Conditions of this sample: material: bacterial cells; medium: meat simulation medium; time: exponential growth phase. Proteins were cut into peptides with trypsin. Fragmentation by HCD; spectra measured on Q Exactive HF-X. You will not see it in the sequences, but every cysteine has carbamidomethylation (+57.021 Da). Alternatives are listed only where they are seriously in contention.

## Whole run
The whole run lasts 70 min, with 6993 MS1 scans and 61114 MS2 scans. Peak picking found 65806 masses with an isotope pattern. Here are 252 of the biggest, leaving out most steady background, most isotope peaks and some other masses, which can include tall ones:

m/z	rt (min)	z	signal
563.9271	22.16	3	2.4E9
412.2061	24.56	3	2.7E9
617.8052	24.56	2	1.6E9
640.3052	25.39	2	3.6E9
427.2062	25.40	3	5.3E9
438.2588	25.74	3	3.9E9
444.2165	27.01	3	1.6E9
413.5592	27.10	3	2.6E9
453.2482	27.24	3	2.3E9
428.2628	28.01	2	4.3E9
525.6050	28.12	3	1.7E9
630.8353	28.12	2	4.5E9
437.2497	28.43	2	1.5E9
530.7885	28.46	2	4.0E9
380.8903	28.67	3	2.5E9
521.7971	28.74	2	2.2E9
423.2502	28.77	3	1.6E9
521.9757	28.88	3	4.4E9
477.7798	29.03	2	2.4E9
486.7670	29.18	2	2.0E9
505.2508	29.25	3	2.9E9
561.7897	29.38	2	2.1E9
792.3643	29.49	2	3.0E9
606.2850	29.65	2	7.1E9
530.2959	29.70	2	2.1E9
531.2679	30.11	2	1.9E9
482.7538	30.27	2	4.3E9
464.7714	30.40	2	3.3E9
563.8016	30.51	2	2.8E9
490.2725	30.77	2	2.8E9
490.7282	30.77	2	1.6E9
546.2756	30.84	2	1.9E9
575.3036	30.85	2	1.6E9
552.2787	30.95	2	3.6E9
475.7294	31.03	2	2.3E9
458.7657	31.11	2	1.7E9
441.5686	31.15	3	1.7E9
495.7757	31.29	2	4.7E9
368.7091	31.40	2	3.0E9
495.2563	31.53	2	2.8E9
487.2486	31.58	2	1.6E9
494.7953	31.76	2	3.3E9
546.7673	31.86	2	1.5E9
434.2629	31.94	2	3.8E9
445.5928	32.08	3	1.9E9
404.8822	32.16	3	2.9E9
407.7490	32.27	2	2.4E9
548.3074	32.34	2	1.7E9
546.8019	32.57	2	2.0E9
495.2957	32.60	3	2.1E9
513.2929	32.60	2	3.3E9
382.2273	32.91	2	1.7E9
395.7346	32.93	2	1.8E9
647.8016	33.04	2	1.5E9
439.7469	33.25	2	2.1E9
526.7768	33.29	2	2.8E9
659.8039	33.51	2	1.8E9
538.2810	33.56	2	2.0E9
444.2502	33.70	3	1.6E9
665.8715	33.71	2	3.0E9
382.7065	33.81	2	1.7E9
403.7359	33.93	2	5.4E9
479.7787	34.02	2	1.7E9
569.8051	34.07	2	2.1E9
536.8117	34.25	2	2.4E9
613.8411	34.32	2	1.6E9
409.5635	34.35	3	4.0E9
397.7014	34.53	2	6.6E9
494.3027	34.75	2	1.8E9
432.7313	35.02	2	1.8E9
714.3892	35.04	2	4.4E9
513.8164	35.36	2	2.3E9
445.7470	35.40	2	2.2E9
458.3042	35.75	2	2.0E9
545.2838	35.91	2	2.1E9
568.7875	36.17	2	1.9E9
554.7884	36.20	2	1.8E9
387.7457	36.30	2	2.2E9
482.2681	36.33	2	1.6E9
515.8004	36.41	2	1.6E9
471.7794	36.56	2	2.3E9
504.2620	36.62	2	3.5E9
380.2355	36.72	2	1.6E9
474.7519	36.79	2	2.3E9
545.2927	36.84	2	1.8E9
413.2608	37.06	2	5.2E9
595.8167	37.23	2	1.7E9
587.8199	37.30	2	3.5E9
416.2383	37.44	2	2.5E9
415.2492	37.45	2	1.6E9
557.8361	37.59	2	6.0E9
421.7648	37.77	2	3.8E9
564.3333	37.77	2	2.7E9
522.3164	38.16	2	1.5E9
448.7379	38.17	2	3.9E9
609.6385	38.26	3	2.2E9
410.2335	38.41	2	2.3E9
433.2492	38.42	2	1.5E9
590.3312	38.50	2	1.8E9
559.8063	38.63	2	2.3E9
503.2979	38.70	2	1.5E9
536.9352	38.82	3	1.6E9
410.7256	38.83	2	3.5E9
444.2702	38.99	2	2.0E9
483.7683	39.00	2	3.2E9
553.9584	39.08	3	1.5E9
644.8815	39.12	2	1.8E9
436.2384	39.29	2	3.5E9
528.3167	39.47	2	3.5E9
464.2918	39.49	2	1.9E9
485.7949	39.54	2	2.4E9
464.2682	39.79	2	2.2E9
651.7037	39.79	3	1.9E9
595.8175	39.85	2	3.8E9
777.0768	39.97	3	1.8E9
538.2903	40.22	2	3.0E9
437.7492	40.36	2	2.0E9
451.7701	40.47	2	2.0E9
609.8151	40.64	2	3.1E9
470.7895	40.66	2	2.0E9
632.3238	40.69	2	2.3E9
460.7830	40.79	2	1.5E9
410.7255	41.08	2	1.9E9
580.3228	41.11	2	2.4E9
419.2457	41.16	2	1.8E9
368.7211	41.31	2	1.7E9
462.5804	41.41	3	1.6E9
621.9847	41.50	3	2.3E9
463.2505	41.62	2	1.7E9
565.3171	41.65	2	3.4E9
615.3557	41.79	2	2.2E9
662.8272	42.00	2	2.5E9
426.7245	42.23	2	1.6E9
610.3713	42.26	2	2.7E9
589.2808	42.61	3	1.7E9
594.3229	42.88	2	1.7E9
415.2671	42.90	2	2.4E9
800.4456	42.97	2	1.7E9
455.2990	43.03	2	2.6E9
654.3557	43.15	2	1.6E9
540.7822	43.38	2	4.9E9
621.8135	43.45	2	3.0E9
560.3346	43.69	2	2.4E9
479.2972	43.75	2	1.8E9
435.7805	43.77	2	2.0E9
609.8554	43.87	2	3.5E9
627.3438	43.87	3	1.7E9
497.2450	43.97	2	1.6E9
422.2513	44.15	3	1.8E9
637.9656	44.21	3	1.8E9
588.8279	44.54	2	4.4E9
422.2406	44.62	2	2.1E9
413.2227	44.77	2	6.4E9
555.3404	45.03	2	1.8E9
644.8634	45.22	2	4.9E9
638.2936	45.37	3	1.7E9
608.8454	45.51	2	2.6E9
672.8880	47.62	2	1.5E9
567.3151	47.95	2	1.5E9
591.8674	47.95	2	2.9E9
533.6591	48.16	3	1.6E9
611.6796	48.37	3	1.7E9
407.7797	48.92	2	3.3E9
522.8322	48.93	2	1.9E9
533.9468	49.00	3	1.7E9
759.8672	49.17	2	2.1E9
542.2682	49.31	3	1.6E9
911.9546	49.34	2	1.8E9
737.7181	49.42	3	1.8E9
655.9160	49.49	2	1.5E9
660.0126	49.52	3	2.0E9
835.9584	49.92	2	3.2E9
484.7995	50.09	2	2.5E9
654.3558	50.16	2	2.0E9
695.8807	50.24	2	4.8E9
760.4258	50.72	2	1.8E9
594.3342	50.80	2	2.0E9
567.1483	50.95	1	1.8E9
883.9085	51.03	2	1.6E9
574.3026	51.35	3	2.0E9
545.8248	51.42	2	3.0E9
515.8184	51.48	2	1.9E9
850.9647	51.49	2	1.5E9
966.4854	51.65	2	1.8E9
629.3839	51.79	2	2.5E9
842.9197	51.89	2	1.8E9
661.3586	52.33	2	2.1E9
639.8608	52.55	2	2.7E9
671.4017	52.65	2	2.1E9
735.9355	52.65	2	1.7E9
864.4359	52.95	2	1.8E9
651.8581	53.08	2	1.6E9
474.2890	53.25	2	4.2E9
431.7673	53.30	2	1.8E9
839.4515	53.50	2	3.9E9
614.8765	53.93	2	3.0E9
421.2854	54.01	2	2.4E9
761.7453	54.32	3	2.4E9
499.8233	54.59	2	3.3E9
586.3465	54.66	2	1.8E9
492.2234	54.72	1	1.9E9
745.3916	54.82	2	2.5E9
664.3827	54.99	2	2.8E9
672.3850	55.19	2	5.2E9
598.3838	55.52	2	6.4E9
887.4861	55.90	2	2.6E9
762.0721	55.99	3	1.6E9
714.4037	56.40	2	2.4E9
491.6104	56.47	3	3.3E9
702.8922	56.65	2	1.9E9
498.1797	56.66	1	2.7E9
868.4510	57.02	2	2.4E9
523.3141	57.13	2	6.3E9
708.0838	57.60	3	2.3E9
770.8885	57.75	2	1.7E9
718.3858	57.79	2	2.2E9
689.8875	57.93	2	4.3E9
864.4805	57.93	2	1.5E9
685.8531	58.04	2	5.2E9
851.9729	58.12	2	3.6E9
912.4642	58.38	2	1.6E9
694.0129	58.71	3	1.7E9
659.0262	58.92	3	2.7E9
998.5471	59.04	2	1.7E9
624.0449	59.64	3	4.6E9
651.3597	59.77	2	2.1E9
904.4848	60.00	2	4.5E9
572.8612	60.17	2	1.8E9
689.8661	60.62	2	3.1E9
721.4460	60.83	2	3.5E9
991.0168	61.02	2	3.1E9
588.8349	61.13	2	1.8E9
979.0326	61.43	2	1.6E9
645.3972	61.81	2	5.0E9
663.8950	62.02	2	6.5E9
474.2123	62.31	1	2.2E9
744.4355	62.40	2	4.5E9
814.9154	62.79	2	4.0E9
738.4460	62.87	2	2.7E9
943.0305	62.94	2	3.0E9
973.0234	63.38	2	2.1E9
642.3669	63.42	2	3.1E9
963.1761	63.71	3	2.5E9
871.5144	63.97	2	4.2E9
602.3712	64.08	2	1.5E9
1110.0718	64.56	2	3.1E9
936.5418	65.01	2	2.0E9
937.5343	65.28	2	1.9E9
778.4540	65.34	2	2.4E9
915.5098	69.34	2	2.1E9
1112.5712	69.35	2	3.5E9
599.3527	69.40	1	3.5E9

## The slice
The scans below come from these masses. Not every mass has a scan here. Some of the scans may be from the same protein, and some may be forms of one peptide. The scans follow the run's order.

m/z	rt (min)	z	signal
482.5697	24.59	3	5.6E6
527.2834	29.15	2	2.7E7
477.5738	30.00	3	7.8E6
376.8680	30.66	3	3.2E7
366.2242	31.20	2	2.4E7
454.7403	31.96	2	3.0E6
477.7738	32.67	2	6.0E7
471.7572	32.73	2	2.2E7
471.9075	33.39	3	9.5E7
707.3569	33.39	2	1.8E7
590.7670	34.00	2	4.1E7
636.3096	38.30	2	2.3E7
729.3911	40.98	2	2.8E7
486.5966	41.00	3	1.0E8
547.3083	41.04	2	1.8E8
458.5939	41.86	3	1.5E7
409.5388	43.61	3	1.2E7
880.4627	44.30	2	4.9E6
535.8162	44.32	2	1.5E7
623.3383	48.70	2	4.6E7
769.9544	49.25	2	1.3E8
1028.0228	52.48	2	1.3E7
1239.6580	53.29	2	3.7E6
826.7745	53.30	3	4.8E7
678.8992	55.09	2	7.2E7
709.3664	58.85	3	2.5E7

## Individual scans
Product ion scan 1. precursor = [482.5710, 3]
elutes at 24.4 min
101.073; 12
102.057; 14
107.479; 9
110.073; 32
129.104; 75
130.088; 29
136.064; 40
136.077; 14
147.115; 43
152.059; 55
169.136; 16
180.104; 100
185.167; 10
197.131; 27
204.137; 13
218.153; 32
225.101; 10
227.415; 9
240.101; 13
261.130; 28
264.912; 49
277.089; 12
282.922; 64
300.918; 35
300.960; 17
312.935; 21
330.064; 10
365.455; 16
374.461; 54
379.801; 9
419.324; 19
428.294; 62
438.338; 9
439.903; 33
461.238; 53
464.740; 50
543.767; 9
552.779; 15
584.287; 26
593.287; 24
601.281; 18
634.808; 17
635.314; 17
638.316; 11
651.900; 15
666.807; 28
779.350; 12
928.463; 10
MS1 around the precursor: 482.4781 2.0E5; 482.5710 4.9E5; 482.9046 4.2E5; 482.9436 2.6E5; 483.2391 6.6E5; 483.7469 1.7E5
Ion assignments: y1 +K at 147.115, y2 +A at 218.153, y4 +PI at 428.294, y8 at 928.463, y8++ at 464.740, y10++ +EQ at 593.287, y11++ +M[Oxidation] at 666.807, b2 +LM[Oxidation] at 261.130, y1-H2O at 129.104, y1-NH3 at 130.088, y10-H2O++ at 584.287, y11-CH4SO++ at 634.808, b2-CH4SO at 197.131, precursor-CH4SO+++ at 461.238, imm Q at 101.073, imm E at 102.057, imm H at 110.073, y11-CH4SO++ iso1 at 635.314
Leading candidate: LM[Oxidation]EQESM[Oxidation]HPIAK [99%]

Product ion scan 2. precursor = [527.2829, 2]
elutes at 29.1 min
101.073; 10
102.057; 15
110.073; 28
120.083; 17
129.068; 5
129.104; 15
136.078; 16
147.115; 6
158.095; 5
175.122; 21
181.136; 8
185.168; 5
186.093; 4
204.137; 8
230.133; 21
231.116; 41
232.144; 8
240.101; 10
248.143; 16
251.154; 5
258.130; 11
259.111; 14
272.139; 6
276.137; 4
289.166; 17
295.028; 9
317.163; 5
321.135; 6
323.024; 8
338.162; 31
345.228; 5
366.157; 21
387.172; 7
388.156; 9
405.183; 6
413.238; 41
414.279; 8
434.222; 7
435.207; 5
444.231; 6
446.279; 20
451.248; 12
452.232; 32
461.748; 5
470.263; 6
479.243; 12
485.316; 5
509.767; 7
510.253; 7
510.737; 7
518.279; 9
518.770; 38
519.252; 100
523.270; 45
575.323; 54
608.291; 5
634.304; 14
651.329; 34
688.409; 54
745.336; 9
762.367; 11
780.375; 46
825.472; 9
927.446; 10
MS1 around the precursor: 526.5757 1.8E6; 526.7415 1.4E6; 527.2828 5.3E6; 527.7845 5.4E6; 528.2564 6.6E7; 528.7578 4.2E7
Ion assignments: y1 +R at 175.122, y2 +G at 232.144, y3 +L at 345.228, y4 +T at 446.279, y5 +E at 575.323, y6 +L at 688.409, y7 +H at 825.472, y7++ at 413.238, y8++ +N at 470.263, b4 at 366.157, b5 +L at 479.243, b6 +E at 608.291, y1-NH3 at 158.095, y8-NH3++ at 461.748, a4 at 338.162, a5 at 451.248, precursor-H2O++ at 518.279, precursor-NH3++ at 518.770, imm E at 102.057, imm H at 110.073
Leading candidate: GGNHLETLGR [99%]
Probable second peptide in the scan: QFEQAYNR (2+), giving b2 at 276.137, y2 at 289.166, b3 at 405.183, y3 at 452.232, y4 at 523.270, y5 at 651.329, y6 at 780.375, y7 at 927.446

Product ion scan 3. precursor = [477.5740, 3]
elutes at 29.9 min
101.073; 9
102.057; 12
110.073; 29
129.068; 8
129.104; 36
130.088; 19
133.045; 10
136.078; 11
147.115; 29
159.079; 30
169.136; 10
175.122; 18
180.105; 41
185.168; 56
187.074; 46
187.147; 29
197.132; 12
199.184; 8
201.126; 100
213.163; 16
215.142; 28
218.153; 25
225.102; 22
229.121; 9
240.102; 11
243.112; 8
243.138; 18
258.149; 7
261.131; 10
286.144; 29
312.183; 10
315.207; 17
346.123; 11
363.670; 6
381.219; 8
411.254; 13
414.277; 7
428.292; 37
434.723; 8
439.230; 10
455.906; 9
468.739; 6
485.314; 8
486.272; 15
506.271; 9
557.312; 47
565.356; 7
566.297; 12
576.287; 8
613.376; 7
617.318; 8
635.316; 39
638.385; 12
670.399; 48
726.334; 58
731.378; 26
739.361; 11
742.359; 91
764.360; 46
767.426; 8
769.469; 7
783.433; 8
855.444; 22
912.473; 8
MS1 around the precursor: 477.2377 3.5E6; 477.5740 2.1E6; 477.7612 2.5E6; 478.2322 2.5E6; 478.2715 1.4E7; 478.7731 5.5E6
Ion assignments: y1 +K at 147.115, y2 +A at 218.153, y4 +PI at 428.292, y5 +H at 565.356, y7 +SM at 783.433, y8 +E at 912.473, b2 +LM[Oxidation] at 261.131, y1-H2O at 129.104, y1-NH3 at 130.088, y2-NH3 at 201.126, y10-H2O++ at 576.287, b2-CH4SO at 197.132, precursor-CH4SO+++ at 455.906, imm Q at 101.073, imm E at 102.057, imm H at 110.073
Leading candidate: LM[Oxidation]EQESMHPIAK selected as M+1 [98%]

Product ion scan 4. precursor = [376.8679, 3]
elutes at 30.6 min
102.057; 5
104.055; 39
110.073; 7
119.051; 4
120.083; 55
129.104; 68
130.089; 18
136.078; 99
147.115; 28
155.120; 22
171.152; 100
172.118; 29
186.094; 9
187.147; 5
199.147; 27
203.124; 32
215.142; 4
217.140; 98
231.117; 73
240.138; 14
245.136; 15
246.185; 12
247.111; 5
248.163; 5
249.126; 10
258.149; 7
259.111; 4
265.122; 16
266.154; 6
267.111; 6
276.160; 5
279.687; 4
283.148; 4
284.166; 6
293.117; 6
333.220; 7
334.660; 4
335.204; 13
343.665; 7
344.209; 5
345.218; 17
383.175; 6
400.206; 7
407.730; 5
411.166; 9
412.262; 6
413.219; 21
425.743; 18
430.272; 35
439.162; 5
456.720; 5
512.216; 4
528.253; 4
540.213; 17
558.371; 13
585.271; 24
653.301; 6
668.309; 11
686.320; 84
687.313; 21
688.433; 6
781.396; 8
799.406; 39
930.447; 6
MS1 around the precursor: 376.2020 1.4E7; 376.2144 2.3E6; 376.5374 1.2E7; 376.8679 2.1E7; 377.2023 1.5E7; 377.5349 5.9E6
Ion assignments: y1 +K at 147.115, y2 +E at 276.160, y3 +H at 413.219, y4 +D at 528.253, y5 +G at 585.271, y6 +T at 686.320, y6++ at 343.665, y7 +L at 799.406, y7++ at 400.206, y8 +M at 930.447, b2 +VV at 199.147, y1-H2O at 129.104, y1-NH3 at 130.089, y2-H2O at 258.149, y6-H2O at 668.309, y6-H2O++ at 334.660, y7-H2O at 781.396, y8-H2O++ at 456.720, a2 at 171.152, int TGDH at 411.166, int GDHE at 439.162, imm E at 102.057, imm M at 104.055, imm H at 110.073
Leading candidate: VVMLTGDHEK [99%]

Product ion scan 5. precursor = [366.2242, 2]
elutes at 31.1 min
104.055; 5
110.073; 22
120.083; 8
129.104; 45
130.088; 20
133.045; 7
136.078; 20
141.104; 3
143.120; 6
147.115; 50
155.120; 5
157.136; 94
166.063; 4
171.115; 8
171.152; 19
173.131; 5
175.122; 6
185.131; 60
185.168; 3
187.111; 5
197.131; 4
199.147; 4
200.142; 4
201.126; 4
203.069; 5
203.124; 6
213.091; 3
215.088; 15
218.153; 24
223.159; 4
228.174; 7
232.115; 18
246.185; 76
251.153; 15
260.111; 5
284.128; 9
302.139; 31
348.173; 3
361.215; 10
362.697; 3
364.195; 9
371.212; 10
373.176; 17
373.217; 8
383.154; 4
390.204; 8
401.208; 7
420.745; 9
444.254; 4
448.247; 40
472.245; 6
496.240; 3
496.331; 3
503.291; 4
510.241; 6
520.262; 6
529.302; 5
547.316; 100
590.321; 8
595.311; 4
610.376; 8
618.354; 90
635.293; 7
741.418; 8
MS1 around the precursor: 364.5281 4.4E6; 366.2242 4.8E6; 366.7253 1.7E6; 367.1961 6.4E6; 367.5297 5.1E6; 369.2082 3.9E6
Ion assignments: y1 +K at 147.115, y2 +V at 246.185, y3 +D at 361.215, y4 +S at 448.247, y5 +V at 547.316, y6 +A at 618.354, b2 +LA at 185.131, y1-H2O at 129.104, y1-NH3 at 130.088, y2-H2O at 228.174, y5-H2O at 529.302, a2 at 157.136, int AV-CO at 143.120, int AV at 171.115, int VS at 187.111, int SD at 203.069, int VSD-H2O at 284.128, int VSD at 302.139, int AVSD at 373.176, int VSDV at 401.208
Leading candidate: LAVSDVK [99%]

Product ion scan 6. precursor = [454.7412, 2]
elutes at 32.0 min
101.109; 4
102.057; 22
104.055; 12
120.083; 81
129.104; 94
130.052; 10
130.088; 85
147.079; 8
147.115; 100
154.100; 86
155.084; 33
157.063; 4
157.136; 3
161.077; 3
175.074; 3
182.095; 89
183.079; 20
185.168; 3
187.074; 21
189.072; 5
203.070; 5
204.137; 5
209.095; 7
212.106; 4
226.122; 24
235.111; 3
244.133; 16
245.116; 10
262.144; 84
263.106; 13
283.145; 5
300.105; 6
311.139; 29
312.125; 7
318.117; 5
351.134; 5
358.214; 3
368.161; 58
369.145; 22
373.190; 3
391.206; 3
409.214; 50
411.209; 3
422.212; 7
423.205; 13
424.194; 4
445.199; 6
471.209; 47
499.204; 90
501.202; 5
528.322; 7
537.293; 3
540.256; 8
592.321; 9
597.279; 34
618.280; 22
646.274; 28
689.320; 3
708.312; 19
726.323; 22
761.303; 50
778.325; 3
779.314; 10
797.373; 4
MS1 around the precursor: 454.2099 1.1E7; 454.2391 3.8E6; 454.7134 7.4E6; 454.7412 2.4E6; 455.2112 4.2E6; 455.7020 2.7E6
Ion assignments: y1 +K at 147.115, y2 +G at 204.137, y4 +AM[Oxidation] at 422.212, y6 +GI at 592.321, b2 +SD at 203.070, y1-H2O at 129.104, y1-NH3 at 130.088, y4-CH4SO at 358.214, y6-CH4SO at 528.322, a2 at 175.074, imm K at 101.109, imm M at 104.055
Leading candidate: SDLGIAM[Oxidation]GK selected as M+1 [98%]

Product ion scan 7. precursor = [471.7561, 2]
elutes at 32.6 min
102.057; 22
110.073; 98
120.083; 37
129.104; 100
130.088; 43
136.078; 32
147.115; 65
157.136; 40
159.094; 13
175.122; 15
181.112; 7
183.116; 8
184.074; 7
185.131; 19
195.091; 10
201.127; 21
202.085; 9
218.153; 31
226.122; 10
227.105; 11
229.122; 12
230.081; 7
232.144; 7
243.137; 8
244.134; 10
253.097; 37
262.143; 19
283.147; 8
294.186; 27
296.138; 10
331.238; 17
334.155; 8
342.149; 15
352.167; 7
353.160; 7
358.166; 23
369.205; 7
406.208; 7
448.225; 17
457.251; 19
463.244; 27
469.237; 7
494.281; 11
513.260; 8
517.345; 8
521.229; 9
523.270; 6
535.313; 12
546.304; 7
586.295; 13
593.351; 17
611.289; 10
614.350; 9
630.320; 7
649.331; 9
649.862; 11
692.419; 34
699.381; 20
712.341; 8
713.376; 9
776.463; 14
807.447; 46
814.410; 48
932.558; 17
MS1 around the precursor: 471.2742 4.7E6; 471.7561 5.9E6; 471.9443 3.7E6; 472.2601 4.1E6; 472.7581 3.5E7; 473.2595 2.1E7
Ion assignments: y1 +K at 147.115, y2 +F at 294.186, y3 +Y at 457.251, y4 +E at 586.295, y5 +I at 699.381, y6 +D at 814.410, b2 +KD at 244.134, b5 +IEY at 649.331, y1-H2O at 129.104, y1-NH3 at 130.088, b2-H2O at 226.122, b2-NH3 at 227.105, b4-NH3 at 469.237, precursor-NH3++ at 463.244, int DIE at 358.166, int DIEY at 521.229, imm E at 102.057, imm F at 120.083, imm Y at 136.078
Leading candidate: KDIEYFK [99%]
Probable second peptide in the scan: LATGHGVGTTSVIAK (3+), giving b2 at 185.131, y2 at 218.153, y3 at 331.238, y5 at 517.345, y8 at 776.463, y10 at 932.558

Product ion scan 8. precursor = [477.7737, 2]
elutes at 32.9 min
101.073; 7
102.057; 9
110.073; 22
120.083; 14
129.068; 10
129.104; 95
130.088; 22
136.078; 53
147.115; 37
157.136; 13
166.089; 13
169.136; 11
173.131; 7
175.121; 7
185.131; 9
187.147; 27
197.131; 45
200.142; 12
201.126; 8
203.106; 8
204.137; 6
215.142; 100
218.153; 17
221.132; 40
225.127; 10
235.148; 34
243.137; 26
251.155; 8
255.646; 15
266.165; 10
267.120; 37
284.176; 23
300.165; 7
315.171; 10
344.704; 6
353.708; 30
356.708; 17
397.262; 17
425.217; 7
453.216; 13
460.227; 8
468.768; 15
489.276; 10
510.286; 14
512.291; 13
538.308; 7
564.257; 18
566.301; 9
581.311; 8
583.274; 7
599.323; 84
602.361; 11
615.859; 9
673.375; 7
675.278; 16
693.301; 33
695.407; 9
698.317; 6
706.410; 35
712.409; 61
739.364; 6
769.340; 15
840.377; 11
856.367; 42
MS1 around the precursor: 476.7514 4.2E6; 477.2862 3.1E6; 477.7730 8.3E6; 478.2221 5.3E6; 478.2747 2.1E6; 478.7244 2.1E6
Ion assignments: y1 +K at 147.115, y2 +H at 284.176, y3 +L at 397.262, y4 +D at 512.291, y5 +S at 599.323, y5++ at 300.165, y6 +I at 712.409, y6++ at 356.708, b2 +EI at 243.137, y1-H2O at 129.104, y1-NH3 at 130.088, y2-H2O at 266.165, y5-H2O at 581.311, b2-H2O at 225.127, a1 at 102.057, a2 at 215.142, precursor-H2O++ at 468.768, int SDLH at 453.216, imm H at 110.073
Leading candidate: EIISDLHK [95%]

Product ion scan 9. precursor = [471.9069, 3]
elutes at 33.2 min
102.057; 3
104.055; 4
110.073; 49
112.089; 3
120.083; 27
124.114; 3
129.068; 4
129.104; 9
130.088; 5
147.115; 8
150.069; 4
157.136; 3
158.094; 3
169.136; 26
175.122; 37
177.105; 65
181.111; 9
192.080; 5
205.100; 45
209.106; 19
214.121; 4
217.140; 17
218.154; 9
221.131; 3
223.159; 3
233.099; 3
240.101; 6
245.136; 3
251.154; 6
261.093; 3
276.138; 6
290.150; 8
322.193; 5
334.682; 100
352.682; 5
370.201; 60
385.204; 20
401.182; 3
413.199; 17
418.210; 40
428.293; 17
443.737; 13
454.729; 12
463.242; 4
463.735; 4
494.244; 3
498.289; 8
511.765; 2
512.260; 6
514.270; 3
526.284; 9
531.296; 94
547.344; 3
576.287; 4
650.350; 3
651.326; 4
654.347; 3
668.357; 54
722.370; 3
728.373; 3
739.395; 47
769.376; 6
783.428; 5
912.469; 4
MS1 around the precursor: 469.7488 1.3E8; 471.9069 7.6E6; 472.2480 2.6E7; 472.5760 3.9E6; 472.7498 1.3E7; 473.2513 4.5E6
Against scan 1, this peptide measures about 31.99 Da lighter. Recurring here: that scan's y1, y2 and y4.
Ion assignments: y1 +K at 147.115, y2 +A at 218.154, y4 +PI at 428.293, y7 +SMH at 783.428, y8 +E at 912.469, b2 +LM at 245.136, y1-H2O at 129.104, y1-NH3 at 130.088, y9-H2O++ at 511.765, y9-NH3++ at 512.260, y10-H2O++ at 576.287, a2 at 217.140, imm E at 102.057, imm M at 104.055, imm H at 110.073
Leading candidate: LMEQESMHPIAK [90%]

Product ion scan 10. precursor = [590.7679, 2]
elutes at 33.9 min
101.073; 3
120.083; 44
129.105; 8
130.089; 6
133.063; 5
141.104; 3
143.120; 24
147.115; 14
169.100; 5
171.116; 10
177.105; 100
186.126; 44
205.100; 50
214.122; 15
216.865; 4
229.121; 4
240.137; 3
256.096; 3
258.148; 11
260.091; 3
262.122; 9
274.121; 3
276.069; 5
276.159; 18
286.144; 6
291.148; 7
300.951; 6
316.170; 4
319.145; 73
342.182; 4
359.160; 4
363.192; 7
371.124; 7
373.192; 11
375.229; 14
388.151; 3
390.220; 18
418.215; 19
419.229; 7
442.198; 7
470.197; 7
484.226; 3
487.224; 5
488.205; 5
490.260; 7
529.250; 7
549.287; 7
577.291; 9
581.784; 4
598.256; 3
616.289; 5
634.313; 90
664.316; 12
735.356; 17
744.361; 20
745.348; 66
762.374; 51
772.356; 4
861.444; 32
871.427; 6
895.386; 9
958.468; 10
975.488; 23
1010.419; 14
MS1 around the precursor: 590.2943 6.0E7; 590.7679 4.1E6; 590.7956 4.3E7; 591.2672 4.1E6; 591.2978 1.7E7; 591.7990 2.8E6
Ion assignments: y4 at 549.287, y5 +D at 664.316, y6 +A at 735.356, y7 +C at 895.386, y8 +D at 1010.419, b2 +GL at 171.116, b3 +D at 286.144, a2 at 143.120, a3 at 258.148
Leading candidate: GLDCADCTLR [90%]
Probable second peptide in the scan: GFNVQGSDVEK (2+), giving y1 at 147.115, b2 at 205.100, y2 at 276.159, b3 at 319.145, y3 at 375.229, b4 at 418.215, y4 at 490.260, y5 at 577.291, y6 at 634.313, y7 at 762.374, y8 at 861.444, y9 at 975.488

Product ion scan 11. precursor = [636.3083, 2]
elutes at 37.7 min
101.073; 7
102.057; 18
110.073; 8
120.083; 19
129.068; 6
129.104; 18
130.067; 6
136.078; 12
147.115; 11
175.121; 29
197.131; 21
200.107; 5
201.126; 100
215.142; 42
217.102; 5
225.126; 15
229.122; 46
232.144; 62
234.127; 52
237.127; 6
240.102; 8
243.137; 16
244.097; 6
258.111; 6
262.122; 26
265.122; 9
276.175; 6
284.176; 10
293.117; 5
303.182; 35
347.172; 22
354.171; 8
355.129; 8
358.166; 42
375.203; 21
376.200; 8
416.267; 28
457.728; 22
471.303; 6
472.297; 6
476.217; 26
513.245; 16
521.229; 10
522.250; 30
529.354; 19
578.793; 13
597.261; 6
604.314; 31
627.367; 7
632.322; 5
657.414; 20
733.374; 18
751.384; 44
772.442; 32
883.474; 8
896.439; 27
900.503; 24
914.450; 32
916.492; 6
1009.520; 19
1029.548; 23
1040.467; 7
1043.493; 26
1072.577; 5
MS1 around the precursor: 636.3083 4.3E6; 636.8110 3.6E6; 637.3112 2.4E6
Ion assignments: y1 +R at 175.121, y2 +G at 232.144, y3 +N[Deamidated] at 347.172, y4 +E at 476.217, y5 +K at 604.314, y6 +F at 751.384, y7 +Y at 914.450, y7++ at 457.728, y8 +E at 1043.493, y8++ at 522.250, y9++ +I at 578.793, b2 +DI at 229.122, b3 +E at 358.166, b4 +Y at 521.229, b8 at 1040.467, y6-H2O at 733.374, y7-H2O at 896.439, y8-H2O++ at 513.245, a2 at 201.126, int IE-CO at 215.142, int IE-H2O at 225.126, int IE at 243.137, int EY-CO at 265.122, int FK at 276.175, int EY at 293.117, imm E at 102.057, imm F at 120.083, imm Y at 136.078
Leading candidate: DIEYFKEN[Deamidated]GR [99%]

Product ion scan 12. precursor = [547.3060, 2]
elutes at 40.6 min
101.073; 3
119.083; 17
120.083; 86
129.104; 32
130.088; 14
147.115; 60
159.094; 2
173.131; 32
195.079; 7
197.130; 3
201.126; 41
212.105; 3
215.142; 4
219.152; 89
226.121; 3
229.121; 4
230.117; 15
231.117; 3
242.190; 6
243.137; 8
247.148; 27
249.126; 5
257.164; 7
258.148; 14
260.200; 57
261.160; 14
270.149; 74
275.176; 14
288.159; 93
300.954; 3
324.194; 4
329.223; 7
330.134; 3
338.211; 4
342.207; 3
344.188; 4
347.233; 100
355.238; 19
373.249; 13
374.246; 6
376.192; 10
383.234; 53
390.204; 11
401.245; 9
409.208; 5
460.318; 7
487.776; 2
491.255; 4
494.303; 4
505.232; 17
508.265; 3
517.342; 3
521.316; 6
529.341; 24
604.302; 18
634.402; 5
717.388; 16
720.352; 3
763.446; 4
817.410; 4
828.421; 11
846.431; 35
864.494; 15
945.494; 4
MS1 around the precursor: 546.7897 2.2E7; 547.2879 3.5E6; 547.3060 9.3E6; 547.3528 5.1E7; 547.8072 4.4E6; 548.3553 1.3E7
Ion assignments: y1 +K at 147.115, y2 +N at 261.160, y3 +I at 374.246, y4 +F at 521.316, y5 +L at 634.402, y6 +E at 763.446, y7 +T at 864.494, b2 +TQ at 230.117, y1-H2O at 129.104, y1-NH3 at 130.088, y8-H2O++ at 487.776, b2-H2O at 212.105, imm Q at 101.073, imm F at 120.083
Leading candidate: TQTELFINK [99%]

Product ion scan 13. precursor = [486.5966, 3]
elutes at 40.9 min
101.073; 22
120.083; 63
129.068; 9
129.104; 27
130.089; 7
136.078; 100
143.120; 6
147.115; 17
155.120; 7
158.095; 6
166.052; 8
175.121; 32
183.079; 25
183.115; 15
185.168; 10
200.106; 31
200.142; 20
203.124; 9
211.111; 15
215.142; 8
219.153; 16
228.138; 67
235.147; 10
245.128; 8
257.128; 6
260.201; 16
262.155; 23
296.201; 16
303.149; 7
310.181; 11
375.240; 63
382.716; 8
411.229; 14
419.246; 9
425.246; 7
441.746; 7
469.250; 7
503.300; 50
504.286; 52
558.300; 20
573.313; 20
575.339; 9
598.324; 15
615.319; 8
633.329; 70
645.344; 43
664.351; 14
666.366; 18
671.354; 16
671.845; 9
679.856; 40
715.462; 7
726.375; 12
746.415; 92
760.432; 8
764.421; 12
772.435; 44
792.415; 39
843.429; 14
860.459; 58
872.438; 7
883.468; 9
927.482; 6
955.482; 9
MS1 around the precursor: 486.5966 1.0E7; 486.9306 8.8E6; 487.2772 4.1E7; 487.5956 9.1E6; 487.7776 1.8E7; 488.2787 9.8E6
Ion assignments: y1 +R at 175.121, y2 +S at 262.155, y3 +I at 375.240, y4 +Q at 503.300, y5 +Y at 666.366, y9++ at 598.324, y10++ +Y at 679.856, b3 +VYR at 419.246, b5 +PE at 645.344, b6 +F at 792.415, b7 +Y at 955.482, y1-NH3 at 158.095, b10-H2O++ at 633.329, a2 at 235.147, a6 at 764.421, a7 at 927.482, imm Q at 101.073, imm F at 120.083, imm Y at 136.078
Leading candidate: VYRPEFYQISR [99%]

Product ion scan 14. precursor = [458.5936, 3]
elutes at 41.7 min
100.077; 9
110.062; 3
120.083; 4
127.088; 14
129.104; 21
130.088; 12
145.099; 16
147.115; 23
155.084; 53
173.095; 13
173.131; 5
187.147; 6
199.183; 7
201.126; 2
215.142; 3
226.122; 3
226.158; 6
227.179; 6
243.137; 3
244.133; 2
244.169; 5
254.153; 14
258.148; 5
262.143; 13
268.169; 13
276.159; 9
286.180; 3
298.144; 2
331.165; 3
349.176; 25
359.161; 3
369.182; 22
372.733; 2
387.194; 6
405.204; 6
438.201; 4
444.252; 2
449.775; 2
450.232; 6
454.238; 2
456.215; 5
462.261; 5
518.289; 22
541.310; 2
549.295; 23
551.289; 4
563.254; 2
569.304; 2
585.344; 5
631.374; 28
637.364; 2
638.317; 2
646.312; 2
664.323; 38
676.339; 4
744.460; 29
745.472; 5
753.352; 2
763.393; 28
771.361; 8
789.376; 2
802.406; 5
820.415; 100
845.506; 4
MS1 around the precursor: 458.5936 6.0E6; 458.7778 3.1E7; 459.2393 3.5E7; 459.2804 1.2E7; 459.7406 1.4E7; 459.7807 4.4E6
Ion assignments: y1 +K at 147.115, y2 +P at 244.169, y5 +NVQ at 585.344, y8++ +SLL at 449.775, b5 at 563.254, b6 +L at 676.339, y1-H2O at 129.104, y1-NH3 at 130.088, y2-H2O at 226.158
Leading candidate: KSMESLLNVQPK [90%]
Probable second peptide in the scan: ATLLLEEK (2+), giving b2 at 173.095, y2 at 276.159, b3 at 286.180, y3 at 405.204, y4 at 518.289, y5 at 631.374, y6 at 744.460, y7 at 845.506

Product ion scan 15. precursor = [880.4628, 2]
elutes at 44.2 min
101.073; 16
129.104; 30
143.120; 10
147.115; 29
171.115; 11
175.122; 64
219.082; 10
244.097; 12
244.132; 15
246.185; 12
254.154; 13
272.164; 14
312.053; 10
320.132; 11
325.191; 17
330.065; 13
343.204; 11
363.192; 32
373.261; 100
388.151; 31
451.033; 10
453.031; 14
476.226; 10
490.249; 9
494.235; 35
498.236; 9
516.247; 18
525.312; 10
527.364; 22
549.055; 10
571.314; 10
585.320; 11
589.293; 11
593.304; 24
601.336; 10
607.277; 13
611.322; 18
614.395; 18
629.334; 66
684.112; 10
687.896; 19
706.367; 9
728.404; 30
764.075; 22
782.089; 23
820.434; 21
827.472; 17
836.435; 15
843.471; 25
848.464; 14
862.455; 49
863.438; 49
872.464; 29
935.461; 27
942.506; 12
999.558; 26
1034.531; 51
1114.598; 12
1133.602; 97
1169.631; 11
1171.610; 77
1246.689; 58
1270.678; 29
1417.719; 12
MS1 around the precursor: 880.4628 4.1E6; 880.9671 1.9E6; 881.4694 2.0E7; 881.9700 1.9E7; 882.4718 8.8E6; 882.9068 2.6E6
Ion assignments: y1 +K at 147.115, y2 +V at 246.185, y5 +PAL at 527.364, y6 +S at 614.395, y8 +ND at 843.471, y10 +GV at 999.558, y11 +D at 1114.598, y12 +G at 1171.610, y13 +V at 1270.678, y14 +M[Oxidation] at 1417.719, b2 +GI at 171.115, b3 +T at 272.164, b4 +A at 343.204, y1-H2O at 129.104, b3-H2O at 254.154, b4-H2O at 325.191, b6-CH4SO at 525.312, a2 at 143.120, precursor-CH4SO++ at 848.464, int TAM[Oxidation] at 320.132
Leading candidate: GITAM[Oxidation]VGDGVNDSPALVK [99%]

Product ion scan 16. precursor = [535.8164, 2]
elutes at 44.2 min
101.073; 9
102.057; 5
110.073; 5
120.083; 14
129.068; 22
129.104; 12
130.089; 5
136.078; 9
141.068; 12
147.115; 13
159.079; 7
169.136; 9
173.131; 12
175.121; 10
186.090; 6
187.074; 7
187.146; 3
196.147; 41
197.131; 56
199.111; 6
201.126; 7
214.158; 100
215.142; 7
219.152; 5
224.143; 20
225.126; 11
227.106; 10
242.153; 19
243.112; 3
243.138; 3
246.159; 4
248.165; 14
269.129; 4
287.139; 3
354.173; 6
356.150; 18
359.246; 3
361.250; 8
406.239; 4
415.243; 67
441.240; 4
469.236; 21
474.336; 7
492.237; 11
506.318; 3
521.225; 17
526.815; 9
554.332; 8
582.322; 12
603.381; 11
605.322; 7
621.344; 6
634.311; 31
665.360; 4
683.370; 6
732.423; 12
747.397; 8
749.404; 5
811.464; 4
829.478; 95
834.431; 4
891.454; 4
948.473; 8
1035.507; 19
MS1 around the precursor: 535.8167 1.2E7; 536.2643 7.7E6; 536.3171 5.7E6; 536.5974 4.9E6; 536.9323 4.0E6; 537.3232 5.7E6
Ion assignments: y1 +K at 147.115, y2 +T at 248.165, y3 +L at 361.250, y4 +L at 474.336, y5 +E at 603.381, y6 +E at 732.423, y7 +P at 829.478, y7++ at 415.243, b2 +QI at 242.153, y1-H2O at 129.104, y1-NH3 at 130.089, y7-H2O at 811.464, y7-H2O++ at 406.239, b2-H2O at 224.143, b2-NH3 at 225.126, a1 at 101.073, a2 at 214.158, precursor-H2O++ at 526.815, int LT-CO at 187.146, int LT-H2O at 197.131, int PE-CO at 199.111, int LT at 215.142, int PE at 227.106, int EL at 243.138, int PEE at 356.150, int IPEE at 469.236, int PEELL at 582.322, int PEELLT at 683.370, imm E at 102.057
Leading candidate: QIPEELLTK [99%]

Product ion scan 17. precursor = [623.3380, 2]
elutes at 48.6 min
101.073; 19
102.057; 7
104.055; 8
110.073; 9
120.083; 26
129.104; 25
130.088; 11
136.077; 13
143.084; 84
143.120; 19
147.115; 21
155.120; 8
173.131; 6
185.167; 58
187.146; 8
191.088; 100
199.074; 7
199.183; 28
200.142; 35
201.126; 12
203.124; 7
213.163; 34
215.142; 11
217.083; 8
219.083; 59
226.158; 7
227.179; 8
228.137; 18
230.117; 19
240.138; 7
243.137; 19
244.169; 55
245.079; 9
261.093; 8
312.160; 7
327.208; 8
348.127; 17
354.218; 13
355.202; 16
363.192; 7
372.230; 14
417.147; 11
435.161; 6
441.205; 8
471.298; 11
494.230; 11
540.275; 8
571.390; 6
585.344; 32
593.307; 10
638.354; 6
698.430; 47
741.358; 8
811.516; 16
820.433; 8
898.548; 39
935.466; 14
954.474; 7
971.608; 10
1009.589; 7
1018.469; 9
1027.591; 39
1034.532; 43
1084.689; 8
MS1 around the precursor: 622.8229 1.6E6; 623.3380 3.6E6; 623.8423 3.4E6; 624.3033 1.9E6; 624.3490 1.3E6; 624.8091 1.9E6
Against scan 14, the neutral mass is about 128.10 Da lighter. Recurring here: scan 14's y1, y2 and y5. Shifted by that mass: that scan's b5 to 435.161 (b4 here).
Ion assignments: y1 +K at 147.115, y2 +P at 244.169, y3 +Q at 372.230, y4 +V at 471.298, y5 +N at 585.344, y6 +L at 698.430, y7 +L at 811.516, y8 +S at 898.548, y9 +E at 1027.591, b2 +SM at 219.083, b3 +E at 348.127, b4 +S at 435.161, y1-H2O at 129.104, y1-NH3 at 130.088, y2-H2O at 226.158, y3-H2O at 354.218, y3-NH3 at 355.202, y9-H2O at 1009.589, b4-H2O at 417.147, a2 at 191.088, int SL-CO at 173.131, int LL-CO at 199.183, int LN-CO at 200.142, int SL at 201.126, int LL at 227.179, int LN at 228.137, int ME at 261.093, int LNV at 327.208, imm Q at 101.073, imm E at 102.057, imm M at 104.055
Leading candidate: SMESLLNVQPK [99%]
Probable second peptide in the scan: IVVDNIVMSEK (2+), giving b2 at 213.163, y3 at 363.192, y5 at 593.307, y7 at 820.433, y8 at 935.466, y9 at 1034.532

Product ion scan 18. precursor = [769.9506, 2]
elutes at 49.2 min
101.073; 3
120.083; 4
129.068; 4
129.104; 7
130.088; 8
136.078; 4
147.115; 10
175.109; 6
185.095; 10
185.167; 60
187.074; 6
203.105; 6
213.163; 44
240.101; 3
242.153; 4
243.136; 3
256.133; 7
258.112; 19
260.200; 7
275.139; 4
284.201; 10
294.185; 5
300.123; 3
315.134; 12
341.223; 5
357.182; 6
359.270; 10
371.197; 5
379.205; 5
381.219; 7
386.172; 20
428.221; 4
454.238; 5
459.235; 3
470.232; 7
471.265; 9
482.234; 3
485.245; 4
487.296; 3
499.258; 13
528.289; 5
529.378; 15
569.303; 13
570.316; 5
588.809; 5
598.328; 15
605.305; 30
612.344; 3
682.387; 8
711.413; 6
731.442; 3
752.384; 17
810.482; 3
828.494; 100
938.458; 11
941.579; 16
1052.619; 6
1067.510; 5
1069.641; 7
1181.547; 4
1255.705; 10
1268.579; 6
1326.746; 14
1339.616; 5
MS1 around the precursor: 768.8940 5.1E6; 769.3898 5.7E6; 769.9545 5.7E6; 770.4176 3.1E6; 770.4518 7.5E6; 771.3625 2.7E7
Ion assignments: y1 +K at 147.115, y2 +L at 260.200, y3 +V at 359.270, y5 +GI at 529.378, y7 +SD at 731.442, y8 +P at 828.494, y9 +I at 941.579, y10 +Q at 1069.641, y12 +GE at 1255.705, y13 +A at 1326.746, b2 +VI at 213.163, b3 +A at 284.201, b4 +G at 341.223, b6 +EQ at 598.328, b7 +I at 711.413, y1-H2O at 129.104, y1-NH3 at 130.088, y8-H2O at 810.482, y10-NH3 at 1052.619, a2 at 185.167, int AG at 129.068, int PS at 185.095, int GE at 187.074, int EQ-H2O at 240.101, int QI at 242.153, int EQ at 258.112, int PSD at 300.123, int GEQ at 315.134, int EQI at 371.197, int AGEQ at 386.172, int GEQI at 428.221, int PSDGI at 470.232, int PSDGIV at 569.303, imm Q at 101.073
Leading candidate: VIAGEQIPSDGIVLK [90%]

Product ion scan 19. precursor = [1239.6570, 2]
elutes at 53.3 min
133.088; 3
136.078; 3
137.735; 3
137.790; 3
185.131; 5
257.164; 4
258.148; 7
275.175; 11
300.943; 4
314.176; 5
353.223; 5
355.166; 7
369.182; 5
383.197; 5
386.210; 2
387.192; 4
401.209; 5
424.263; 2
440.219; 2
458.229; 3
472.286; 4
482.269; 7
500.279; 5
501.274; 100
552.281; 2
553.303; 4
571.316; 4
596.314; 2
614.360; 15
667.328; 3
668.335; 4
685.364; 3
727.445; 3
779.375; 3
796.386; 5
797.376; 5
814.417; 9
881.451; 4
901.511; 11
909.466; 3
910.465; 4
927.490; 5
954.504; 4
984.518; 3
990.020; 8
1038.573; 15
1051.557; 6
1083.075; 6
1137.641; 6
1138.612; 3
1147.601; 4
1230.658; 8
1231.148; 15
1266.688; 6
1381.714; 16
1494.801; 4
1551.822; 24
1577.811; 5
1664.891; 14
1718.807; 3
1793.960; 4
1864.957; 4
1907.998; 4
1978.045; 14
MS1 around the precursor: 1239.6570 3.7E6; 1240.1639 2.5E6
Ion assignments: y2 +QK at 275.175, y4 +PE at 501.274, y5 +L at 614.360, y6 +L at 727.445, y8 +SS at 901.511, y9 +H at 1038.573, y10 +V at 1137.641, y11 +E at 1266.688, y12 +D at 1381.714, y13 +I at 1494.801, y14 +G at 1551.822, y16 +EL at 1793.960, y17 +N at 1907.998, y17++ at 954.504, y18++ +A at 990.020, y20++ +SV at 1083.075, y21++ +E at 1147.601, b2 +IA at 185.131, b3 +E at 314.176, b4 +S at 401.209, b5 +V at 500.279, b6 +A at 571.316, b7 +N at 685.364, b9 +EL at 927.490, b10 +G at 984.518, b15 at 1577.811, b18 +SSL at 1864.957, b19 +L at 1978.045, y2-H2O at 257.164, y2-NH3 at 258.148, y3-H2O at 386.210, y3-NH3 at 387.192, b4-H2O at 383.197, b5-H2O at 482.269, b6-H2O at 553.303, b7-NH3 at 668.335, b8-NH3 at 797.376, b9-NH3 at 910.465, a5 at 472.286, precursor-H2O++ at 1230.658, precursor-NH3++ at 1231.148, int PEQ at 355.166
Leading candidate: IAESVANELGIDEVHSSLLPEQK [99%]

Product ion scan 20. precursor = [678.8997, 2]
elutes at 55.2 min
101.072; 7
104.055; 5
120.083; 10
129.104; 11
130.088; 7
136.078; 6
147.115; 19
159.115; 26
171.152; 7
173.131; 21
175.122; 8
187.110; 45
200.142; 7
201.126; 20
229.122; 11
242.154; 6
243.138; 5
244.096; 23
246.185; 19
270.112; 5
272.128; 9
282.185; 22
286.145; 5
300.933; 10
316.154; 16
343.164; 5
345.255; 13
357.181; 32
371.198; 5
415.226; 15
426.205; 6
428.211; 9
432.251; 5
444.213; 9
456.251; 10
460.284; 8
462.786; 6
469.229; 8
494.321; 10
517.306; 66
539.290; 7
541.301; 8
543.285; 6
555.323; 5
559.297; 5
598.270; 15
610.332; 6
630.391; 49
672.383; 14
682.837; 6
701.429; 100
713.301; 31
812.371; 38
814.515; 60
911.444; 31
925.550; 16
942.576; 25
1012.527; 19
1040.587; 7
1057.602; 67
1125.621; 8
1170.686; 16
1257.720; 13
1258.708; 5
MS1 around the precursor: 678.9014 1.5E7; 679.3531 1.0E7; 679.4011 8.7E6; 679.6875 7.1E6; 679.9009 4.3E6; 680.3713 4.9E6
Ion assignments: y1 +K at 147.115, y2 +V at 246.185, y3 +V at 345.255, y4 +D at 460.284, y5 +G at 517.306, y6 +I at 630.391, y7 +A at 701.429, y8 +L at 814.515, y9 +Q at 942.576, y10 +D at 1057.602, y11 +I at 1170.686, y12 +S at 1257.720, b2 +VS at 187.110, b4 +ID at 415.226, b5 +Q at 543.285, y1-H2O at 129.104, y1-NH3 at 130.088, y9-NH3 at 925.550, y9-H2O++ at 462.786, y10-NH3 at 1040.587, b3-H2O at 282.185, a2 at 159.115, int SI-CO at 173.131, int SI at 201.126, int ID at 229.122, int QL at 242.154, int DQ at 244.096, int GDV at 272.128, int IGD at 286.145, int SID at 316.154, int IDQ at 357.181, int GDVV at 371.198, int SIDQ at 444.213, imm Q at 101.072
Leading candidate: VSIDQLAIGDVVK [99%]

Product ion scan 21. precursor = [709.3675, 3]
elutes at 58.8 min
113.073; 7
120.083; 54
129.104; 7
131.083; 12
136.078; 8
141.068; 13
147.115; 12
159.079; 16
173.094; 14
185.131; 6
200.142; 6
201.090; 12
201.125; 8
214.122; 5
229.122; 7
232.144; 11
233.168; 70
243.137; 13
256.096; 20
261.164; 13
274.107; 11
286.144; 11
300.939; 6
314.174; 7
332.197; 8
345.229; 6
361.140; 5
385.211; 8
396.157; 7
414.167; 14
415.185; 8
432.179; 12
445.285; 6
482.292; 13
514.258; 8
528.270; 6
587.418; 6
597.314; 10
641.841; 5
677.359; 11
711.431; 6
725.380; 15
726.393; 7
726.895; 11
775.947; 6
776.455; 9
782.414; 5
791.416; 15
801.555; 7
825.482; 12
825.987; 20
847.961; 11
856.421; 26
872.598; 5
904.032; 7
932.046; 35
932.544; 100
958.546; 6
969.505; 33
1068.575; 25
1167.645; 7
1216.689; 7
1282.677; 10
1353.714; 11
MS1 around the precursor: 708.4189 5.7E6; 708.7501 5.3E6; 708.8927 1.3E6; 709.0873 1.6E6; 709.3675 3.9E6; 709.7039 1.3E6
Ion assignments: y2 +GR at 232.144, y3 +L at 345.229, y4 +H at 482.292, y5 +D at 597.314, y6 +Q at 725.380, y7 +M at 856.421, y8 +L at 969.505, y9 +V at 1068.575, y10 +V at 1167.645, y11 +D at 1282.677, y11++ at 641.841, y12 +A at 1353.714, y12++ at 677.359, y13++ +V at 726.895, y14++ +E at 791.416, y15++ +I at 847.961, b2 +GT at 159.079, b3 +D at 274.107, b4 +S at 361.140, b5 +A at 432.179, y14-H2O++ at 782.414, b2-H2O at 141.068, b3-H2O at 256.096, b5-H2O at 414.167, a2 at 131.083, int VAD at 286.144, int AIE at 314.174, int VADV at 385.211, int EVAD at 415.185
Leading candidate: GTDSAIEVADVVLMQDHLGR [99%]

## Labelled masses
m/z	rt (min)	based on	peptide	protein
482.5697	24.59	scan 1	LM[Oxidation]EQESM[Oxidation]HPIAK	Cd(2+)-exporting ATPase (A0A7Z8D216)
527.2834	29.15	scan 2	GGNHLETLGR	Cd(2+)-exporting ATPase (A0A7Z8D216)
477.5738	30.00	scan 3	LM[Oxidation]EQESMHPIAK selected as M+1	Cd(2+)-exporting ATPase (A0A7Z8D216)
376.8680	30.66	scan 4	VVMLTGDHEK	Cd(2+)-exporting ATPase (A0A7Z8D216)
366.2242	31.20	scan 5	LAVSDVK	Cd(2+)-exporting ATPase (A0A7Z8D216)
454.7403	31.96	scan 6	SDLGIAM[Oxidation]GK selected as M+1	Cd(2+)-exporting ATPase (A0A7Z8D216)
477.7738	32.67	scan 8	EIISDLHK	Cd(2+)-exporting ATPase (A0A7Z8D216)
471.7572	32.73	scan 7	KDIEYFK	Cd(2+)-exporting ATPase (A0A7Z8D216)
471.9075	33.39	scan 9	LMEQESMHPIAK	Cd(2+)-exporting ATPase (A0A7Z8D216)
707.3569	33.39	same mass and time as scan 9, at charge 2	LMEQESMHPIAK	Cd(2+)-exporting ATPase (A0A7Z8D216)
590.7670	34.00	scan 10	GLDCADCTLR	Cd(2+)-exporting ATPase (A0A7Z8D216)
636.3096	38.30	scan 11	DIEYFKEN[Deamidated]GR	Cd(2+)-exporting ATPase (A0A7Z8D216)
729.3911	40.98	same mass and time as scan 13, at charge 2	VYRPEFYQISR	Cd(2+)-exporting ATPase (A0A7Z8D216)
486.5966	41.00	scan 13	VYRPEFYQISR	Cd(2+)-exporting ATPase (A0A7Z8D216)
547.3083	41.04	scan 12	TQTELFINK	Cd(2+)-exporting ATPase (A0A7Z8D216)
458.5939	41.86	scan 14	KSMESLLNVQPK	Cd(2+)-exporting ATPase (A0A7Z8D216)
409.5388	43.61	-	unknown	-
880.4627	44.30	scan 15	GITAM[Oxidation]VGDGVNDSPALVK	Cd(2+)-exporting ATPase (A0A7Z8D216)
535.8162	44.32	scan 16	QIPEELLTK	Cd(2+)-exporting ATPase (A0A7Z8D216)
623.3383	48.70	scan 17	SMESLLNVQPK	Cd(2+)-exporting ATPase (A0A7Z8D216)
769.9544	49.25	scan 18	VIAGEQIPSDGIVLK	Cd(2+)-exporting ATPase (A0A7Z8D216)
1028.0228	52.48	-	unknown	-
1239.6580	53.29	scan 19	IAESVANELGIDEVHSSLLPEQK	Cd(2+)-exporting ATPase (A0A7Z8D216)
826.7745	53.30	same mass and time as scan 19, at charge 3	IAESVANELGIDEVHSSLLPEQK	Cd(2+)-exporting ATPase (A0A7Z8D216)
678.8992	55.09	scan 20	VSIDQLAIGDVVK	Cd(2+)-exporting ATPase (A0A7Z8D216)
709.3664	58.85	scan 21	GTDSAIEVADVVLMQDHLGR	Cd(2+)-exporting ATPase (A0A7Z8D216)

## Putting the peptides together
- Scans 1, 2, 3, 4, 5, 6, 7, 8, 9, 10, 11, 12, 13, 14, 15, 16, 17, 18, 19, 20 and 21: 19 peptides of Cd(2+)-exporting ATPase (CKN69_00410, A0A7Z8D216). These scans cover residues 8-17, 188-199, 212-239, 303-311, 382-391, 408-437, 483-491, 495-505, 532-539, 545-577 and 588-634 of its 705 residues.